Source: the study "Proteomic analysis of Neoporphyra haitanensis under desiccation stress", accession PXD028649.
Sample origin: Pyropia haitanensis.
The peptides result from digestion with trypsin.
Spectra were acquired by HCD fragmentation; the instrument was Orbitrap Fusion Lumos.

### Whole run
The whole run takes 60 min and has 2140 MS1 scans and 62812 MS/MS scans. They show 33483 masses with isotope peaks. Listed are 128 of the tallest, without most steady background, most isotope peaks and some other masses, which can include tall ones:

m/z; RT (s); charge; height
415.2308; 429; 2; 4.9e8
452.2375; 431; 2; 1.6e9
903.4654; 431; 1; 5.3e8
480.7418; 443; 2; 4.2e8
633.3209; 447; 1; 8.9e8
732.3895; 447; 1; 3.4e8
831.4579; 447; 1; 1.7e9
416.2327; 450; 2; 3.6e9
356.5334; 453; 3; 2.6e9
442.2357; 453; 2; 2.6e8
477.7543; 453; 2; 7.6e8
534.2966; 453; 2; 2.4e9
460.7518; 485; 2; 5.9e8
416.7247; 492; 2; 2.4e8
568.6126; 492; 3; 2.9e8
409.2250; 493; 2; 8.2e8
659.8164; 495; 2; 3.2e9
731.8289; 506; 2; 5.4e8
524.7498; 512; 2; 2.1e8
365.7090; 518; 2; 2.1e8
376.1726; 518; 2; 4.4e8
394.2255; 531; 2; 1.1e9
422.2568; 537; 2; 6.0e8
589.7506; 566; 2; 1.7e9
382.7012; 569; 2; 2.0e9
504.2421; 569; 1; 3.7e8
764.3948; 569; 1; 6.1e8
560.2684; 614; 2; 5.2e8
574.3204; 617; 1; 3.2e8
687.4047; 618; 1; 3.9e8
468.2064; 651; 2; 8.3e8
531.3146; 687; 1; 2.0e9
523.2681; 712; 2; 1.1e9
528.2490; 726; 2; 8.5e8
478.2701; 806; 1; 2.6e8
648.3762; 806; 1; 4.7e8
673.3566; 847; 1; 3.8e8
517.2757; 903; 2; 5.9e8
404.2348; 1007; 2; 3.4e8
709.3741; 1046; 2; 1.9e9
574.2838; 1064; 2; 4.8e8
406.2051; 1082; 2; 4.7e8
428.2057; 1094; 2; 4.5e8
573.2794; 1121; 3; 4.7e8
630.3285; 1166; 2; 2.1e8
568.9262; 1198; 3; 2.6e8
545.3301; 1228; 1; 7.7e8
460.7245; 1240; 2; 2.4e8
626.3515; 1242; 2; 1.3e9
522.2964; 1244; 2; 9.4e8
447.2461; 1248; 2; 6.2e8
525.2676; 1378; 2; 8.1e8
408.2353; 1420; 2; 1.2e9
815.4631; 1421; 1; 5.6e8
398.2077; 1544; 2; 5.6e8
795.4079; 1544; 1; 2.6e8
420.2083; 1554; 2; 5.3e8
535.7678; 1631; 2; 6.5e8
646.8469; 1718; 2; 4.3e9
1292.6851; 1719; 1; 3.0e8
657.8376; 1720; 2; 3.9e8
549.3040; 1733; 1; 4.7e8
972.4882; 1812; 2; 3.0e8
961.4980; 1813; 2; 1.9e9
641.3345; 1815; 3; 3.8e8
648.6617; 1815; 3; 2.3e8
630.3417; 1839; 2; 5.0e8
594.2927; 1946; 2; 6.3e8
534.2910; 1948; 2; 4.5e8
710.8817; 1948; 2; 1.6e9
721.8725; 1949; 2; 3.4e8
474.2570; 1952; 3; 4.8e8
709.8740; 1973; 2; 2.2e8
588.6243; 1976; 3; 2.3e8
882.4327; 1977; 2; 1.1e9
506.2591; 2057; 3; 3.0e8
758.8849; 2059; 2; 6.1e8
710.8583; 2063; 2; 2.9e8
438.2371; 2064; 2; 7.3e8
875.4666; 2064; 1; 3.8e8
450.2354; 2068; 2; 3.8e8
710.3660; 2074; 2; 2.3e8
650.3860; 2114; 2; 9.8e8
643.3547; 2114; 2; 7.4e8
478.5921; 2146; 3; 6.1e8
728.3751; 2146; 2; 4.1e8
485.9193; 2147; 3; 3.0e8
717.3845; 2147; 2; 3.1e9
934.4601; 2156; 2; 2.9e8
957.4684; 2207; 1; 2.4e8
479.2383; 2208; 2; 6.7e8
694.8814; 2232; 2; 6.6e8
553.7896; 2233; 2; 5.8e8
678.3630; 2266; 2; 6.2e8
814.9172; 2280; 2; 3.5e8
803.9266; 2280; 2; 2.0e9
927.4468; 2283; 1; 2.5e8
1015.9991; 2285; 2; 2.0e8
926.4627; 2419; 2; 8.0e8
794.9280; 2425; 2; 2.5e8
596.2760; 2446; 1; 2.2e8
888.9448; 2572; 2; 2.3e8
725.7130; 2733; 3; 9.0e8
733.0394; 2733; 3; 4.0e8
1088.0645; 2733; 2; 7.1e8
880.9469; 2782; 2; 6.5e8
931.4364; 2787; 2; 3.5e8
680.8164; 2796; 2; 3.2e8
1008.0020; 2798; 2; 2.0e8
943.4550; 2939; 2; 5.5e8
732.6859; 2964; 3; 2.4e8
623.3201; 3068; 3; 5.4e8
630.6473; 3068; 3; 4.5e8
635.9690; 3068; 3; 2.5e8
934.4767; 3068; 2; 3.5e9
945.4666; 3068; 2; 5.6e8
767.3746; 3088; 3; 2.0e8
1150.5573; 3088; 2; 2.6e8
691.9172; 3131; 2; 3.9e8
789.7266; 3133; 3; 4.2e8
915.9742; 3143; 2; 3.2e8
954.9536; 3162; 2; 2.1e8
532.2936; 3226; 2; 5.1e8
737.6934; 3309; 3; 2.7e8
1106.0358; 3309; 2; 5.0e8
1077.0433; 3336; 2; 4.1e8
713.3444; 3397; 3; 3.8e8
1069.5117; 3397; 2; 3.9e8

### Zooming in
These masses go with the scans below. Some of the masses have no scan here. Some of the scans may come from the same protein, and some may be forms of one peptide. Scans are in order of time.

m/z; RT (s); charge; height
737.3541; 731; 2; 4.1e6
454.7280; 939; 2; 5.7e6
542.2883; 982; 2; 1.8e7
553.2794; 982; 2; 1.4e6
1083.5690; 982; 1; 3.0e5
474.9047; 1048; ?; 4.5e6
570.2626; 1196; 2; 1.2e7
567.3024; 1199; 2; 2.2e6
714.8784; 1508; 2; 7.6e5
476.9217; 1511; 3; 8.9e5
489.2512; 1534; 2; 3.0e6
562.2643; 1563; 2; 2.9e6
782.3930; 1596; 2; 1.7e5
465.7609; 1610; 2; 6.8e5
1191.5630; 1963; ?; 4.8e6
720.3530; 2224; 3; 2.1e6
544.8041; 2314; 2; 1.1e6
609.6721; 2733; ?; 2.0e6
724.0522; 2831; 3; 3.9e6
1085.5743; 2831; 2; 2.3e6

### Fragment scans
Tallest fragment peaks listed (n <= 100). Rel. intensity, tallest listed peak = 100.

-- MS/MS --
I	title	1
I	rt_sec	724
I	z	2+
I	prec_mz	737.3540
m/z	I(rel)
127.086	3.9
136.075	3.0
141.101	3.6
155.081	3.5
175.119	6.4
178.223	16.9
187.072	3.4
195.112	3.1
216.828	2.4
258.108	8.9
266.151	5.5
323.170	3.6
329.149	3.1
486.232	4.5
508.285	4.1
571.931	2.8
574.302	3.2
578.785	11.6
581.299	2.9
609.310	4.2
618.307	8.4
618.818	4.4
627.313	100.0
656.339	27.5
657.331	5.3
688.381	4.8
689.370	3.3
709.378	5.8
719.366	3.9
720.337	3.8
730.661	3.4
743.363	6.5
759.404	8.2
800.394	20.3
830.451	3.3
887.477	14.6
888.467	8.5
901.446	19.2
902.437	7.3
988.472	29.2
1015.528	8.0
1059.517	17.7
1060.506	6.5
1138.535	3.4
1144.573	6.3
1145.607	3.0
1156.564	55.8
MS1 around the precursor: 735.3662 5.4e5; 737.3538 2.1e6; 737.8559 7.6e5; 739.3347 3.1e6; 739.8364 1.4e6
Potential peptides:
1. YGPPASTGSPPTGER, near certain
Explained peaks:
* 175.12 = y1
* 656.34 = y6
* 743.36 = y7
* 800.39 = y8
* 901.45 = y9
* 988.47 = y10
* 1059.52 = y11
* 1156.56 = y12
* 578.79 = y12 2+
* 627.31 = y13 2+
* 486.23 = b5
* 618.31 = y13-H2O 2+
* 127.09 = GP-CO internal
* 155.08 = GP internal
* 187.07 = GE internal
* 195.11 = PP internal
* 266.15 = PPA internal
* 323.17 = GPPA internal
* 136.08 = immonium Y

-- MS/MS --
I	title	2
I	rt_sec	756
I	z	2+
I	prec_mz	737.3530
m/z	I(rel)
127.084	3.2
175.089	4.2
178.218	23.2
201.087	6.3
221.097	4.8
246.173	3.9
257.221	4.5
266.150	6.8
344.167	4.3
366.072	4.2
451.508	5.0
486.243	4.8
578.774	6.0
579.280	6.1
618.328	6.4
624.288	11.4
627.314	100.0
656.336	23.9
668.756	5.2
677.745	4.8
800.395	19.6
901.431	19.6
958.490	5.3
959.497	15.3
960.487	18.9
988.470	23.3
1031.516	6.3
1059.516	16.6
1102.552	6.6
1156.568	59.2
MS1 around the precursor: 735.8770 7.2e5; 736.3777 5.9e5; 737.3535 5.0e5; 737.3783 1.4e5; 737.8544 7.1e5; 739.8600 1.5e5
The same precursor as scan 1. The peaks in common include that scan's y6, y8, y9, y10, y11, y12, y12 2+ and y13 2+.
Potential peptides:
1. YGPPASTGSPPTGER, near certain
Explained peaks:
* 656.34 = y6
* 800.40 = y8
* 901.43 = y9
* 988.47 = y10
* 1059.52 = y11
* 1156.57 = y12
* 578.77 = y12 2+
* 627.31 = y13 2+
* 221.10 = b2
* 486.24 = b5
* 266.15 = PPA internal
* 579.28 = y12 2+ isotope

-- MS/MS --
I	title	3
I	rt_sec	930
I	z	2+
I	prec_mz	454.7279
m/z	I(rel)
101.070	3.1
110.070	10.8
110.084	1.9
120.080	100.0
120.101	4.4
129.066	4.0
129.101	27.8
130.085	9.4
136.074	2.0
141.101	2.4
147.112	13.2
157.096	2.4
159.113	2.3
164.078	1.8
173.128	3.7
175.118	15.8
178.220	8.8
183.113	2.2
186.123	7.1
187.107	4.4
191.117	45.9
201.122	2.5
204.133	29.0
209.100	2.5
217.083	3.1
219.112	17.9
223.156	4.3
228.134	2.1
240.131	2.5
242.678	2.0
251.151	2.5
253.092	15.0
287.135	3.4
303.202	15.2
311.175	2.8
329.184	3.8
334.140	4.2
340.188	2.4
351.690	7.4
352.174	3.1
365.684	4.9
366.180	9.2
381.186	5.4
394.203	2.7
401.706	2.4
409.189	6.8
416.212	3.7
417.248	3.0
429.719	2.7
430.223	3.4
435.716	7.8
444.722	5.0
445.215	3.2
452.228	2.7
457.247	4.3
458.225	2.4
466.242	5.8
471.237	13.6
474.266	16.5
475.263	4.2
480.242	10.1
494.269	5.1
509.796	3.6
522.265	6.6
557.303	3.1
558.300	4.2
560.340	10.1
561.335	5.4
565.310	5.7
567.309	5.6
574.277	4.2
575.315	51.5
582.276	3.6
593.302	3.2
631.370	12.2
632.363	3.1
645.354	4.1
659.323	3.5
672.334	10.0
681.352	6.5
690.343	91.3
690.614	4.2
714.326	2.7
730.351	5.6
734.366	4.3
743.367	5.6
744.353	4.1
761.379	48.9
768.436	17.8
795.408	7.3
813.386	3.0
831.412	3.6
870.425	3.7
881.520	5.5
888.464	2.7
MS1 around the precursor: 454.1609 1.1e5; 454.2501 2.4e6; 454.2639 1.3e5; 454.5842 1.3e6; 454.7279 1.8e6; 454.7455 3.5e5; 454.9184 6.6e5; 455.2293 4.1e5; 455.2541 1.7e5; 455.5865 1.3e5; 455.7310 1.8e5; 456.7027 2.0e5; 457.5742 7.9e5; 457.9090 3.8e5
Potential peptides:
1. FADTGLER, near certain
Explained peaks:
* 175.12 = y1
* 417.25 = y3
* 474.27 = y4
* 575.32 = y5
* 690.34 = y6
* 761.38 = y7
* 219.11 = b2
* 334.14 = b3
* 287.14 = y2-NH3
* 457.25 = y4-NH3
* 557.30 = y5-H2O
* 672.33 = y6-H2O
* 743.37 = y7-H2O
* 744.35 = y7-NH3
* 191.12 = a2
* 217.08 = DT internal
* 120.08 = immonium F

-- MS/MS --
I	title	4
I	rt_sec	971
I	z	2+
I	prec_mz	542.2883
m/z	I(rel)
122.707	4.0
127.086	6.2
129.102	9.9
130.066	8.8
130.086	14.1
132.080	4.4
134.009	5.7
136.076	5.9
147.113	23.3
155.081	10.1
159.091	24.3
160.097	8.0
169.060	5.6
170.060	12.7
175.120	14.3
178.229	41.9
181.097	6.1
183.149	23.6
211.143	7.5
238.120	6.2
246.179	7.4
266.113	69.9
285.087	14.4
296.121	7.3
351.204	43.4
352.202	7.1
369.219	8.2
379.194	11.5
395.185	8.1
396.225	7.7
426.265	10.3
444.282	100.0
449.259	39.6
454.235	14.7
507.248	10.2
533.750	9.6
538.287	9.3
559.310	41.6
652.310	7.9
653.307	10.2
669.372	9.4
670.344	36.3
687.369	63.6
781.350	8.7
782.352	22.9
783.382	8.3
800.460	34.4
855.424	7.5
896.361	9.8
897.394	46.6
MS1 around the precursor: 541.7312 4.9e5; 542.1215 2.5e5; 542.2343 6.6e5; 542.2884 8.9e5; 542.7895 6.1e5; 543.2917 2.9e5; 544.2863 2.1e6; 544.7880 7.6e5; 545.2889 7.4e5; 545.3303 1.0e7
Potential peptides:
1. EGPLQDPTVK, near certain
Explained peaks:
* 147.11 = y1
* 246.18 = y2
* 444.28 = y4
* 559.31 = y5
* 687.37 = y6
* 800.46 = y7
* 449.26 = y8 2+
* 129.10 = y1-H2O
* 130.09 = y1-NH3
* 426.27 = y4-H2O
* 670.34 = y6-NH3
* 169.06 = b2-H2O
* 266.11 = b3-H2O
* 379.19 = b4-H2O
* 507.25 = b5-H2O
* 127.09 = GP-CO internal
* 155.08 = GP internal
* 183.15 = PL-CO internal
* 211.14 = PL internal
* 396.23 = GPLQ internal

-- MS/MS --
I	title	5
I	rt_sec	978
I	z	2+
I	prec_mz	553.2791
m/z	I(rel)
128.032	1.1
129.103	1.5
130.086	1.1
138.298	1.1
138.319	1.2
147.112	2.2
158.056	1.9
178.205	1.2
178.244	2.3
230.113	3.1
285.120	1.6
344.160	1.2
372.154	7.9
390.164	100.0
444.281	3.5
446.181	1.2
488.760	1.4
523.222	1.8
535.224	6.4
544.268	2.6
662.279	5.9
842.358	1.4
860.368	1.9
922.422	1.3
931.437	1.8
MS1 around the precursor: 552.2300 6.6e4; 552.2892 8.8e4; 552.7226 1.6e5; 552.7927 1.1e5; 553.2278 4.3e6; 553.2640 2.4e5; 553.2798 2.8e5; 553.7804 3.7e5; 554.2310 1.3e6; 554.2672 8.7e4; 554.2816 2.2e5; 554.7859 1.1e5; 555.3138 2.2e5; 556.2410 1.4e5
Potential peptides:
1. EGPLQDPTVK plus a sodium ion in place of a proton (+21.982 Da), site not determined, toss-up
Explained peaks:
* 147.11 = y1
* 444.28 = y4
* 662.28 = b6
* 860.37 = b8
* 129.10 = y1-H2O
* 130.09 = y1-NH3
* 842.36 = b8-H2O
* 544.27 = prec-H2O 2+

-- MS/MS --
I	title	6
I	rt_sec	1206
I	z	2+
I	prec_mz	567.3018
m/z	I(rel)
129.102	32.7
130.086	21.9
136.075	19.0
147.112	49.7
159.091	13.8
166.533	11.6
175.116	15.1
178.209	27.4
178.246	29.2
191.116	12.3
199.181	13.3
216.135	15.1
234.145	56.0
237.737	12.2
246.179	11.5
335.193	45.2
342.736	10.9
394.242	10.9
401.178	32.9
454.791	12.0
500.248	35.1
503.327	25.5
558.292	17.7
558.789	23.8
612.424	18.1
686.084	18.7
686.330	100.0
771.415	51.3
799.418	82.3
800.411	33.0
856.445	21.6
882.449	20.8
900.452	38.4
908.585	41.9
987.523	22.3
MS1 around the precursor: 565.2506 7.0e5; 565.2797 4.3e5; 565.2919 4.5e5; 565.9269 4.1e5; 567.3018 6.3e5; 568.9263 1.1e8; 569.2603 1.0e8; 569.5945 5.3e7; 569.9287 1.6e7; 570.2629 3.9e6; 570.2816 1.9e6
Potential peptides:
1. REDVWITSK, near certain
Explained peaks:
* 147.11 = y1
* 234.15 = y2
* 335.19 = y3
* 401.18 = b3
* 500.25 = b4
* 686.33 = b5
* 799.42 = b6
* 900.45 = b7
* 129.10 = y1-H2O
* 130.09 = y1-NH3
* 216.14 = y2-H2O
* 882.45 = b7-H2O
* 771.42 = a6
* 558.29 = prec-H2O 2+
* 558.79 = prec-NH3 2+
* 159.09 = immonium W

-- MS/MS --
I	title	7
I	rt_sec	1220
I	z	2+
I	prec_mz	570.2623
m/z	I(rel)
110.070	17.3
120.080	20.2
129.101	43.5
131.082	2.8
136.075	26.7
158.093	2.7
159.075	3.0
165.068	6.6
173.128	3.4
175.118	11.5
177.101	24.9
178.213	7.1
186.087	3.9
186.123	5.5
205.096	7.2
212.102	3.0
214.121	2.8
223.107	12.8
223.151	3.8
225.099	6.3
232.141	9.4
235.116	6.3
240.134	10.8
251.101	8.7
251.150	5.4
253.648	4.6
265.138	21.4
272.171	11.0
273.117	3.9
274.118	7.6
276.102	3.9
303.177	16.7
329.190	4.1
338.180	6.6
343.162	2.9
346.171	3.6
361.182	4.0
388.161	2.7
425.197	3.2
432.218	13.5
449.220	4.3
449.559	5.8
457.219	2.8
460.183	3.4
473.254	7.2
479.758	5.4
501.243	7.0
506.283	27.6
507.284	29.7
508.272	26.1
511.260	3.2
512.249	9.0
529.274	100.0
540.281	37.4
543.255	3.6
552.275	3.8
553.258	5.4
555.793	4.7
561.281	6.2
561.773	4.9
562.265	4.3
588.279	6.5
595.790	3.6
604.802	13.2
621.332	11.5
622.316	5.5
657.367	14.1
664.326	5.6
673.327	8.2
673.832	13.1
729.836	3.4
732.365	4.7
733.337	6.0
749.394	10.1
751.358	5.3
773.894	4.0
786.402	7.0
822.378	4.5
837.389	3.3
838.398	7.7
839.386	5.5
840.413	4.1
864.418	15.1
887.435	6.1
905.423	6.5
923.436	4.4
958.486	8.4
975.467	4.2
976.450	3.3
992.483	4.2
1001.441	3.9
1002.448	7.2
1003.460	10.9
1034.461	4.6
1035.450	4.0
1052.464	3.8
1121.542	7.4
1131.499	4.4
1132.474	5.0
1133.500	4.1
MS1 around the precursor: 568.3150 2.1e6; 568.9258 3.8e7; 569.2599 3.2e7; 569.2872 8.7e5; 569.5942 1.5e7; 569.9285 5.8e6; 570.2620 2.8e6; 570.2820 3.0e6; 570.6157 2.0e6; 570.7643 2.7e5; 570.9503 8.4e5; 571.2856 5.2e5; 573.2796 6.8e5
Potential peptides:
1. M(ox)QDQLFEGR, very likely
Explained peaks:
* 175.12 = y1
* 232.14 = y2
* 361.18 = y3
* 621.33 = y5
* 749.39 = y6
* 864.42 = y7
* 992.48 = y8
* 276.10 = b2
* 158.09 = y1-NH3
* 732.37 = y6-NH3
* 975.47 = y8-NH3
* 212.10 = b2-CH4SO
* 120.08 = immonium F
Likely co-fragmented peptide: YSLHSYATEKPEGAR, charge 3, m/z 570.28; its peaks: b2 251.10, y3 303.18, y4 432.22, b4 501.24, y5 529.27, b5 588.28, y6 657.37, b7 822.38, b9 1052.46

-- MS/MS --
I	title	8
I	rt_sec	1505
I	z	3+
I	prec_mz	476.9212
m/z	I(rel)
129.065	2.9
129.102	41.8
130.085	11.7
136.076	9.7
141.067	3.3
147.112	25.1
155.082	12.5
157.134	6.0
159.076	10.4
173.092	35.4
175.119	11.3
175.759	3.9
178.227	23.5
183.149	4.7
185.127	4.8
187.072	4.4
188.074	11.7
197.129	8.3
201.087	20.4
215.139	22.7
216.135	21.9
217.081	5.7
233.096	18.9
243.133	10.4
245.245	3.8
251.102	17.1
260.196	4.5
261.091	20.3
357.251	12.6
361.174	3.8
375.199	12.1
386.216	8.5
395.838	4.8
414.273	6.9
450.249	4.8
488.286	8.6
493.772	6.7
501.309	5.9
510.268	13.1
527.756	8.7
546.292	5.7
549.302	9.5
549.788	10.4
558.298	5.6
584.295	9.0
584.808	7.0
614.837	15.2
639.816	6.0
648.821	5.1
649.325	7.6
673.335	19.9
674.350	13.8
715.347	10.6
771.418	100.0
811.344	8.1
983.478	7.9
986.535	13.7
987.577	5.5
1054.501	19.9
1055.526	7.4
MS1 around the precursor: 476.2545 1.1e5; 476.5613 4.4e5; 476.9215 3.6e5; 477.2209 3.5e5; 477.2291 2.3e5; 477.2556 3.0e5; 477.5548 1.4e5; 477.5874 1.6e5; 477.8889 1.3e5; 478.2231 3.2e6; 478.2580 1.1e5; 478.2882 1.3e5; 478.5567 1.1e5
Potential peptides:
1. AELESKPWIAER, near certain
Explained peaks:
* 175.12 = y1
* 375.20 = y3
* 488.29 = y4
* 674.35 = y5
* 771.42 = y6
* 386.22 = y6 2+
* 986.54 = y8
* 493.77 = y8 2+
* 558.30 = y9 2+
* 614.84 = y10 2+
* 201.09 = b2
* 549.79 = y9-NH3 2+
* 173.09 = a2

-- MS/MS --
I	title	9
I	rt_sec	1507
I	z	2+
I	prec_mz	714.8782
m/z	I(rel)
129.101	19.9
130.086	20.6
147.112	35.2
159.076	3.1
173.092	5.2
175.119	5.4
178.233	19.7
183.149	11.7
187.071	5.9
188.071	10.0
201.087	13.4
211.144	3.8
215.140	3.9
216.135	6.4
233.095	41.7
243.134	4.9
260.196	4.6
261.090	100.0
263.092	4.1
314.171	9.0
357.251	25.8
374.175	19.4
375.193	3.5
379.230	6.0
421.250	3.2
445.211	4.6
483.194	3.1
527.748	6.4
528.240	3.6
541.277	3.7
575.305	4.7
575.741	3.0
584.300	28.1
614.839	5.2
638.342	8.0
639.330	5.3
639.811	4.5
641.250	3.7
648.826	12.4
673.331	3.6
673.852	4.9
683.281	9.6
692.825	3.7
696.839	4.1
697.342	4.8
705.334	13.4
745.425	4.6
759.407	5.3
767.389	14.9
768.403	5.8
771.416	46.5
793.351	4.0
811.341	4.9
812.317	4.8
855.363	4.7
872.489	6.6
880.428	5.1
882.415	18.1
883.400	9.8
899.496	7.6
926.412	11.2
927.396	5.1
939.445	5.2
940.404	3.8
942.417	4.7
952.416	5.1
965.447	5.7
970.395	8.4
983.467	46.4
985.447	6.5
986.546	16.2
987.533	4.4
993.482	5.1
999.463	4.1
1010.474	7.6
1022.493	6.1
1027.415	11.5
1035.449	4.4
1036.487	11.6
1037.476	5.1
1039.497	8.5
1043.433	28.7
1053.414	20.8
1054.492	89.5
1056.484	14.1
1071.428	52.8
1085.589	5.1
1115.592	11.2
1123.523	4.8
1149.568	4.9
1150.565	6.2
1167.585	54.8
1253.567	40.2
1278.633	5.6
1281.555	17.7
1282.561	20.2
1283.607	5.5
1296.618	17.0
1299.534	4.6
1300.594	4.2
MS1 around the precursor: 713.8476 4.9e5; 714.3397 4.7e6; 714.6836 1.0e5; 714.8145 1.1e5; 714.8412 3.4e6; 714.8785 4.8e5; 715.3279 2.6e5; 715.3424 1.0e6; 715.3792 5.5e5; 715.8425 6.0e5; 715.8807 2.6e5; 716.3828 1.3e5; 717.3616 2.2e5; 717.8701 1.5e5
The same neutral mass as scan 8, in a different charge state and at about the same time. The peaks in common include that scan's b2, y1, y6, y8 and y10 2+.
Potential peptides:
1. AELESKPWIAER, very likely
Explained peaks:
* 175.12 = y1
* 771.42 = y6
* 986.55 = y8
* 1115.59 = y9
* 614.84 = y10 2+
* 201.09 = b2
* 314.17 = b3
* 173.09 = a2

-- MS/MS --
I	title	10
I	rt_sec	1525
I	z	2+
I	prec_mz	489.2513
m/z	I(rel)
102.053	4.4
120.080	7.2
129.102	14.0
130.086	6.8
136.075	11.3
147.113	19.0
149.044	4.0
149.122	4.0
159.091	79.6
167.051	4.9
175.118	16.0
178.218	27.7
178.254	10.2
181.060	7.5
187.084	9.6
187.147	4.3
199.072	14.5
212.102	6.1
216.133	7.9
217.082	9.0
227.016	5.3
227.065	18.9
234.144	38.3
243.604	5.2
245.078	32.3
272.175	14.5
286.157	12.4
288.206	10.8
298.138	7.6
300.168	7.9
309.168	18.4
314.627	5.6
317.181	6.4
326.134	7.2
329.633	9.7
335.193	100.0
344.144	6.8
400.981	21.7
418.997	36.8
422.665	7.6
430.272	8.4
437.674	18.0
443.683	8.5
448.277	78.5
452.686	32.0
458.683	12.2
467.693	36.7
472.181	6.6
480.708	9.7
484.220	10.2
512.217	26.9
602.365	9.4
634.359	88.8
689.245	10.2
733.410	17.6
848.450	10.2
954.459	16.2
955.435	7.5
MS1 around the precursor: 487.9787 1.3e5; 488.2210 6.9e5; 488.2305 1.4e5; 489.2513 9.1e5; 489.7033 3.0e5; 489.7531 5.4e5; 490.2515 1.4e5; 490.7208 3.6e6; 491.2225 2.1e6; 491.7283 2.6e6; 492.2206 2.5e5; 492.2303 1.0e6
Relative to scan 6, the neutral mass is about 156.10 Da lighter. Recurring here: scan 6's y1, y2 and y3. Moved by the same mass: that scan's b3 to 245.08 (b2 here), b4 to 344.14 (b3 here).
Potential peptides:
1. EDVWITSK, near certain
Explained peaks:
* 147.11 = y1
* 234.14 = y2
* 335.19 = y3
* 448.28 = y4
* 634.36 = y5
* 733.41 = y6
* 848.45 = y7
* 245.08 = b2
* 344.14 = b3
* 129.10 = y1-H2O
* 130.09 = y1-NH3
* 216.13 = y2-H2O
* 317.18 = y3-H2O
* 430.27 = y4-H2O
* 309.17 = y5-NH3 2+
* 227.07 = b2-H2O
* 326.13 = b3-H2O
* 512.22 = b4-H2O
* 102.05 = a1
* 217.08 = a2
* 272.18 = WI-CO internal
* 286.16 = VW internal
* 300.17 = WI internal
* 159.09 = immonium W

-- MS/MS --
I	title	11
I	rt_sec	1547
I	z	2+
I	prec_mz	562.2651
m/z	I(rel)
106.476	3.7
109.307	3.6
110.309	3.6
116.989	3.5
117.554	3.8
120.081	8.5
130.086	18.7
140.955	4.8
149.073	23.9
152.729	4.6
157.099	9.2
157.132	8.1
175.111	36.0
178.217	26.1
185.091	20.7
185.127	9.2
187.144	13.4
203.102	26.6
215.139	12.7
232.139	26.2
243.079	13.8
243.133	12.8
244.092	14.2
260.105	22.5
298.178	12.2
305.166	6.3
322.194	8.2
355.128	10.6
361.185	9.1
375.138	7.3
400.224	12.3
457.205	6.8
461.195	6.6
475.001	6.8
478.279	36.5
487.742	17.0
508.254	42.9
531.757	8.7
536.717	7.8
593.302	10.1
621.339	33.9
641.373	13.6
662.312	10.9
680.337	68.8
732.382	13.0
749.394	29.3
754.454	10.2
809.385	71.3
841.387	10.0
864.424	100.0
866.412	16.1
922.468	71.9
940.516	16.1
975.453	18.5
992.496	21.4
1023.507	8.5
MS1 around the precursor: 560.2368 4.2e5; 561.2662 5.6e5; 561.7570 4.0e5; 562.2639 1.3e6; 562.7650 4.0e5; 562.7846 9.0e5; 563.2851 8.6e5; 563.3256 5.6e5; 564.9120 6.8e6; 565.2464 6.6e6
Against scan 7, this peptide measures about 15.99 Da lighter. Shared peaks include scan 7's y2, y3, y5, y6, y7 and y8. Shifted by that mass: that scan's b2 to 260.11.
Potential peptides:
1. MQDQLFEGR, near certain
Explained peaks:
* 232.14 = y2
* 361.19 = y3
* 508.25 = y4
* 621.34 = y5
* 749.39 = y6
* 864.42 = y7
* 992.50 = y8
* 260.11 = b2
* 375.14 = b3
* 732.38 = y6-NH3
* 975.45 = y8-NH3
* 487.74 = y8-H2O 2+
* 243.08 = b2-NH3
* 120.08 = immonium F
Likely co-fragmented peptide: TTLESDGVFR, charge 2, m/z 562.78; its peaks: b2 203.10, y4 478.28, y6 680.34, y7 809.39, y8 922.47

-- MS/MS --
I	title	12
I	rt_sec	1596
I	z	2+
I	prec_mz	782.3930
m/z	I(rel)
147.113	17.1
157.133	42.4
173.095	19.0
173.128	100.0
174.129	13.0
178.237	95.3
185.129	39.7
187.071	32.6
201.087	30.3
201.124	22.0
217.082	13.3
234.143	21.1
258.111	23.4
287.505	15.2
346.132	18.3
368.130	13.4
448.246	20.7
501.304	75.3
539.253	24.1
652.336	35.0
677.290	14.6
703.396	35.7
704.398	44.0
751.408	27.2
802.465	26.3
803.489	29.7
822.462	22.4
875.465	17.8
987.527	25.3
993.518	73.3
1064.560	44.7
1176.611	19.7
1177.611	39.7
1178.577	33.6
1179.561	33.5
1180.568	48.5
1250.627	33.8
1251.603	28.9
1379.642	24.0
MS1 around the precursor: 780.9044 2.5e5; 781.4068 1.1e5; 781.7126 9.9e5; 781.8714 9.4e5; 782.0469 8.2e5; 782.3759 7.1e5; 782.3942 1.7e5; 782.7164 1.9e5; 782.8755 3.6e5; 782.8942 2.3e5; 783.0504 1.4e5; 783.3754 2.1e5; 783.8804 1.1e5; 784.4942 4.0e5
Potential peptides:
1. AIEADAGNAVLYSNR, near certain
Explained peaks:
* 539.25 = y4
* 652.34 = y5
* 751.41 = y6
* 822.46 = y7
* 993.52 = y9
* 1064.56 = y10
* 1179.56 = y11
* 1250.63 = y12
* 1379.64 = y13
* 185.13 = b2
* 157.13 = a2
* 1180.57 = y11 isotope

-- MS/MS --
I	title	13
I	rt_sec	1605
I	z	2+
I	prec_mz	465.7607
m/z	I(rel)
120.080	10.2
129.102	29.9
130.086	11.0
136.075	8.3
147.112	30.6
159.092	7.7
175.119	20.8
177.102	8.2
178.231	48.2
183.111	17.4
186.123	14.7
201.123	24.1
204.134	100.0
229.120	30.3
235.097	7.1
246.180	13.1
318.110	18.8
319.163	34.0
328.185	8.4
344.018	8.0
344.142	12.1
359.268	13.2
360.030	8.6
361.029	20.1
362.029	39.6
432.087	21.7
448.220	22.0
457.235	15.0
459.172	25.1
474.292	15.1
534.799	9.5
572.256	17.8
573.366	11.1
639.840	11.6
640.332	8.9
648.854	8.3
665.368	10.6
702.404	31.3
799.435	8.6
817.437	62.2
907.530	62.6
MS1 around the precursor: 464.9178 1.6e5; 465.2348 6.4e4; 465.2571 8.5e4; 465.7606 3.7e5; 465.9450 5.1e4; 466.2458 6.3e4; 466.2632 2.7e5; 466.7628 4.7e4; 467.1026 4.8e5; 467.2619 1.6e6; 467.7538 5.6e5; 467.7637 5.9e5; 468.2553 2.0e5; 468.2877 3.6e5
Potential peptides:
1. LDEVDLVK, near certain
Explained peaks:
* 147.11 = y1
* 246.18 = y2
* 359.27 = y3
* 474.29 = y4
* 573.37 = y5
* 702.40 = y6
* 817.44 = y7
* 229.12 = b2
* 457.24 = b4
* 572.26 = b5
* 129.10 = y1-H2O
* 130.09 = y1-NH3
* 799.44 = y7-H2O
* 201.12 = a2
* 328.19 = VDL internal
* 459.17 = DEVD internal

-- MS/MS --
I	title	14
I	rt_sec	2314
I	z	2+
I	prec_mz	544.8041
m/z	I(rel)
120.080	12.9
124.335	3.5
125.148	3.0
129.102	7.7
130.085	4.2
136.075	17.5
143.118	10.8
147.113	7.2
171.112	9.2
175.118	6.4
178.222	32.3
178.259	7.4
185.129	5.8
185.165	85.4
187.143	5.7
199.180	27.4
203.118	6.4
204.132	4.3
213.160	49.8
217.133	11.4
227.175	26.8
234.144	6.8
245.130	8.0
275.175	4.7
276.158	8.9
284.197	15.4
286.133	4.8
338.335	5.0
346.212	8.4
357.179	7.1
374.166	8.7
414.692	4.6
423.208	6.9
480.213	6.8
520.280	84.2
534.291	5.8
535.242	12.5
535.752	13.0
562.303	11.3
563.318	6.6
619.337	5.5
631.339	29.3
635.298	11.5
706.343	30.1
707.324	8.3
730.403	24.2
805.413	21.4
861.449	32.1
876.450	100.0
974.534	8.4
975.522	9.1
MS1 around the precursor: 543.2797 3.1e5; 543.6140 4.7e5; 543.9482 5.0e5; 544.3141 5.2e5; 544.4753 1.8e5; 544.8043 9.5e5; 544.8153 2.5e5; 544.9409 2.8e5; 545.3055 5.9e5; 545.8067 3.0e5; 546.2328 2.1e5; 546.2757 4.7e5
Potential peptides:
1. LVAVADPFEK, near certain
Explained peaks:
* 147.11 = y1
* 276.16 = y2
* 520.28 = y4
* 635.30 = y5
* 706.34 = y6
* 805.41 = y7
* 876.45 = y8
* 975.52 = y9
* 213.16 = b2
* 284.20 = b3
* 129.10 = y1-H2O
* 130.09 = y1-NH3
* 185.17 = a2
* 143.12 = VA-CO internal
* 171.11 = VA internal
* 217.13 = PF-CO internal
* 245.13 = PF internal
* 357.18 = AVAD internal
* 120.08 = immonium F

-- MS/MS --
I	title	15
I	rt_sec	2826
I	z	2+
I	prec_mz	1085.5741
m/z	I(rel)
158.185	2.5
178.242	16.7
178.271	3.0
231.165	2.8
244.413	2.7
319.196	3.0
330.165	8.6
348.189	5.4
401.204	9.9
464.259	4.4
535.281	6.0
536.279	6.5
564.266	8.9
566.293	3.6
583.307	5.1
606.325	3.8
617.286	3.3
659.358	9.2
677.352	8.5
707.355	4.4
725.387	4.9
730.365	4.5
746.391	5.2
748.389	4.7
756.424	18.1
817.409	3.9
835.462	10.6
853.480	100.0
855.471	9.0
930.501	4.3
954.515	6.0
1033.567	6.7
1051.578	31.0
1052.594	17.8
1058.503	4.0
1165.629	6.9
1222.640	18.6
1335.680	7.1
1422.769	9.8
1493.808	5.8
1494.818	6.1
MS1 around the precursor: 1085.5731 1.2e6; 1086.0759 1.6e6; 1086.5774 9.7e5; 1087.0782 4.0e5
Potential peptides:
1. TDLAYLASLGNPTPPPTAAATK, near certain
Explained peaks:
* 319.20 = y3
* 756.42 = y8
* 853.48 = y9
* 954.52 = y10
* 1051.58 = y11
* 1165.63 = y12
* 583.31 = y12 2+
* 1222.64 = y13
* 1422.77 = y15
* 1493.81 = y16
* 330.17 = b3
* 401.20 = b4
* 564.27 = b5
* 677.35 = b6
* 748.39 = b7
* 835.46 = y9-H2O
* 1033.57 = y11-H2O
* 659.36 = y14-H2O 2+
* 730.37 = b7-H2O
* 817.41 = b8-H2O
* 930.50 = b9-H2O
* 348.19 = LAY internal
* 1494.82 = y16 isotope

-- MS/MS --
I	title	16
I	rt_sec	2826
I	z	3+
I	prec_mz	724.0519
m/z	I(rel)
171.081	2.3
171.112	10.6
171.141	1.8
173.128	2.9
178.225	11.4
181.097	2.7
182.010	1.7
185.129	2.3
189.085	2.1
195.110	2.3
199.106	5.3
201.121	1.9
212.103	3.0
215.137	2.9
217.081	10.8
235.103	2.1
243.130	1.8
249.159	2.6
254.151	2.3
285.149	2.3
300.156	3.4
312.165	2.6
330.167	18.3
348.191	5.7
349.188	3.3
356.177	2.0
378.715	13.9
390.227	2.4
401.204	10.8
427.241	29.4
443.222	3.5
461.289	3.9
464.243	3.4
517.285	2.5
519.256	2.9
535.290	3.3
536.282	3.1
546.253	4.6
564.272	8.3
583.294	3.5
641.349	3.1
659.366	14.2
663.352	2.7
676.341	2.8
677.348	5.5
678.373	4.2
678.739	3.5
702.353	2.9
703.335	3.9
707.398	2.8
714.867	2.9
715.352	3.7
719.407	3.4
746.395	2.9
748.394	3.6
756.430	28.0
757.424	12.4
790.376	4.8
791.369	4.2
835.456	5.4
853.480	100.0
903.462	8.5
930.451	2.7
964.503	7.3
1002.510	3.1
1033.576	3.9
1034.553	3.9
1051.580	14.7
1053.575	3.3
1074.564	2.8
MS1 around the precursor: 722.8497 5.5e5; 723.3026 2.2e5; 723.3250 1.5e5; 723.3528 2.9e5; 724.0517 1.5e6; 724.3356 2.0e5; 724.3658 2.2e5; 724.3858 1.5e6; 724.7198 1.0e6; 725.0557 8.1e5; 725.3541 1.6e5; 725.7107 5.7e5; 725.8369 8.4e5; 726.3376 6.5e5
Same neutral mass as scan 15, in a different charge state and at about the same time. Shared peaks include that scan's b3, b4, b5, b6, b7, y8, y9 and y11.
Potential peptides:
1. TDLAYLASLGNPTPPPTAAATK, very likely
Explained peaks:
* 659.37 = y7
* 756.43 = y8
* 378.72 = y8 2+
* 853.48 = y9
* 427.24 = y9 2+
* 1051.58 = y11
* 217.08 = b2
* 330.17 = b3
* 401.20 = b4
* 564.27 = b5
* 677.35 = b6
* 748.39 = b7
* 641.35 = y7-H2O
* 835.46 = y9-H2O
* 1033.58 = y11-H2O
* 1034.55 = y11-NH3
* 517.29 = y11-H2O 2+
* 546.25 = b5-H2O
* 189.09 = a2
* 171.11 = LG internal
* 181.10 = PT-H2O internal
* 185.13 = LA internal
* 199.11 = PT internal
* 212.10 = NP internal
* 300.16 = DLA internal
* 348.19 = LAY internal
* 535.29 = PPPTAA internal

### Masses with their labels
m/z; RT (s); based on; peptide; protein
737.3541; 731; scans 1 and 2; YGPPASTGSPPTGER; Uncharacterized protein (A0ACC3C5Z6)
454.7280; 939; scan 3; FADTGLER; Uncharacterized protein (A0ACC3C5Z6)
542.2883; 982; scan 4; EGPLQDPTVK; Uncharacterized protein (A0ACC3CJK3)
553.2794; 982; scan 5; EGPLQDPTVK and a sodium ion in place of a proton (+21.982 Da), position not fixed by the fragments (only a guess); Uncharacterized protein (A0ACC3CJK3), if the peptide is right
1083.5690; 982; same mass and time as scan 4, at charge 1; EGPLQDPTVK; Uncharacterized protein (A0ACC3CJK3)
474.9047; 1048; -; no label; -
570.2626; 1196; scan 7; M(ox)QDQLFEGR; Uncharacterized protein (A0ACC3C5Z6)
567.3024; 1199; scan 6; REDVWITSK; Uncharacterized protein (A0ACC3CJK3)
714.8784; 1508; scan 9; AELESKPWIAER; ycf65
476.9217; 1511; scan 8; AELESKPWIAER; ycf65
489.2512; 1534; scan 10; EDVWITSK; Uncharacterized protein (A0ACC3CJK3)
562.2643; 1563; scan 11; MQDQLFEGR; Uncharacterized protein (A0ACC3C5Z6)
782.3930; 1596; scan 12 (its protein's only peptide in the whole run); AIEADAGNAVLYSNR; Uncharacterized protein (A0ACC3BKX9) (rests on one peptide)
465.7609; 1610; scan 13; LDEVDLVK; Uncharacterized protein (A0ACC3BVV1)
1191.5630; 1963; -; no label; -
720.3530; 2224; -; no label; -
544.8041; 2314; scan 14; LVAVADPFEK; Uncharacterized protein (A0ACC3BVV1)
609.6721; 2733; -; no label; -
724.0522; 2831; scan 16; TDLAYLASLGNPTPPPTAAATK; Uncharacterized protein (A0ACC3C5Z6)
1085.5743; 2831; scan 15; TDLAYLASLGNPTPPPTAAATK; Uncharacterized protein (A0ACC3C5Z6)

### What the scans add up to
- Scans 1, 2, 3, 7, 11, 15 and 16: 4 peptides of Uncharacterized protein (I4F81_007821, A0ACC3C5Z6, Pyropia yezoensis). These scans cover residues 47-61, 148-155, 161-182 and 219-227 of its 286 residues.
- Scans 4, 6 and 10: 3 peptides of Uncharacterized protein (I4F81_012608, A0ACC3CJK3, Pyropia yezoensis). These scans cover residues 74-82 and 226-235 of its 311 residues. Scan 5 may belong here too.
- Scans 13 and 14: 2 peptides of Uncharacterized protein (I4F81_004439, A0ACC3BVV1, Pyropia yezoensis). These scans cover residues 117-126 and 417-424 of its 430 residues.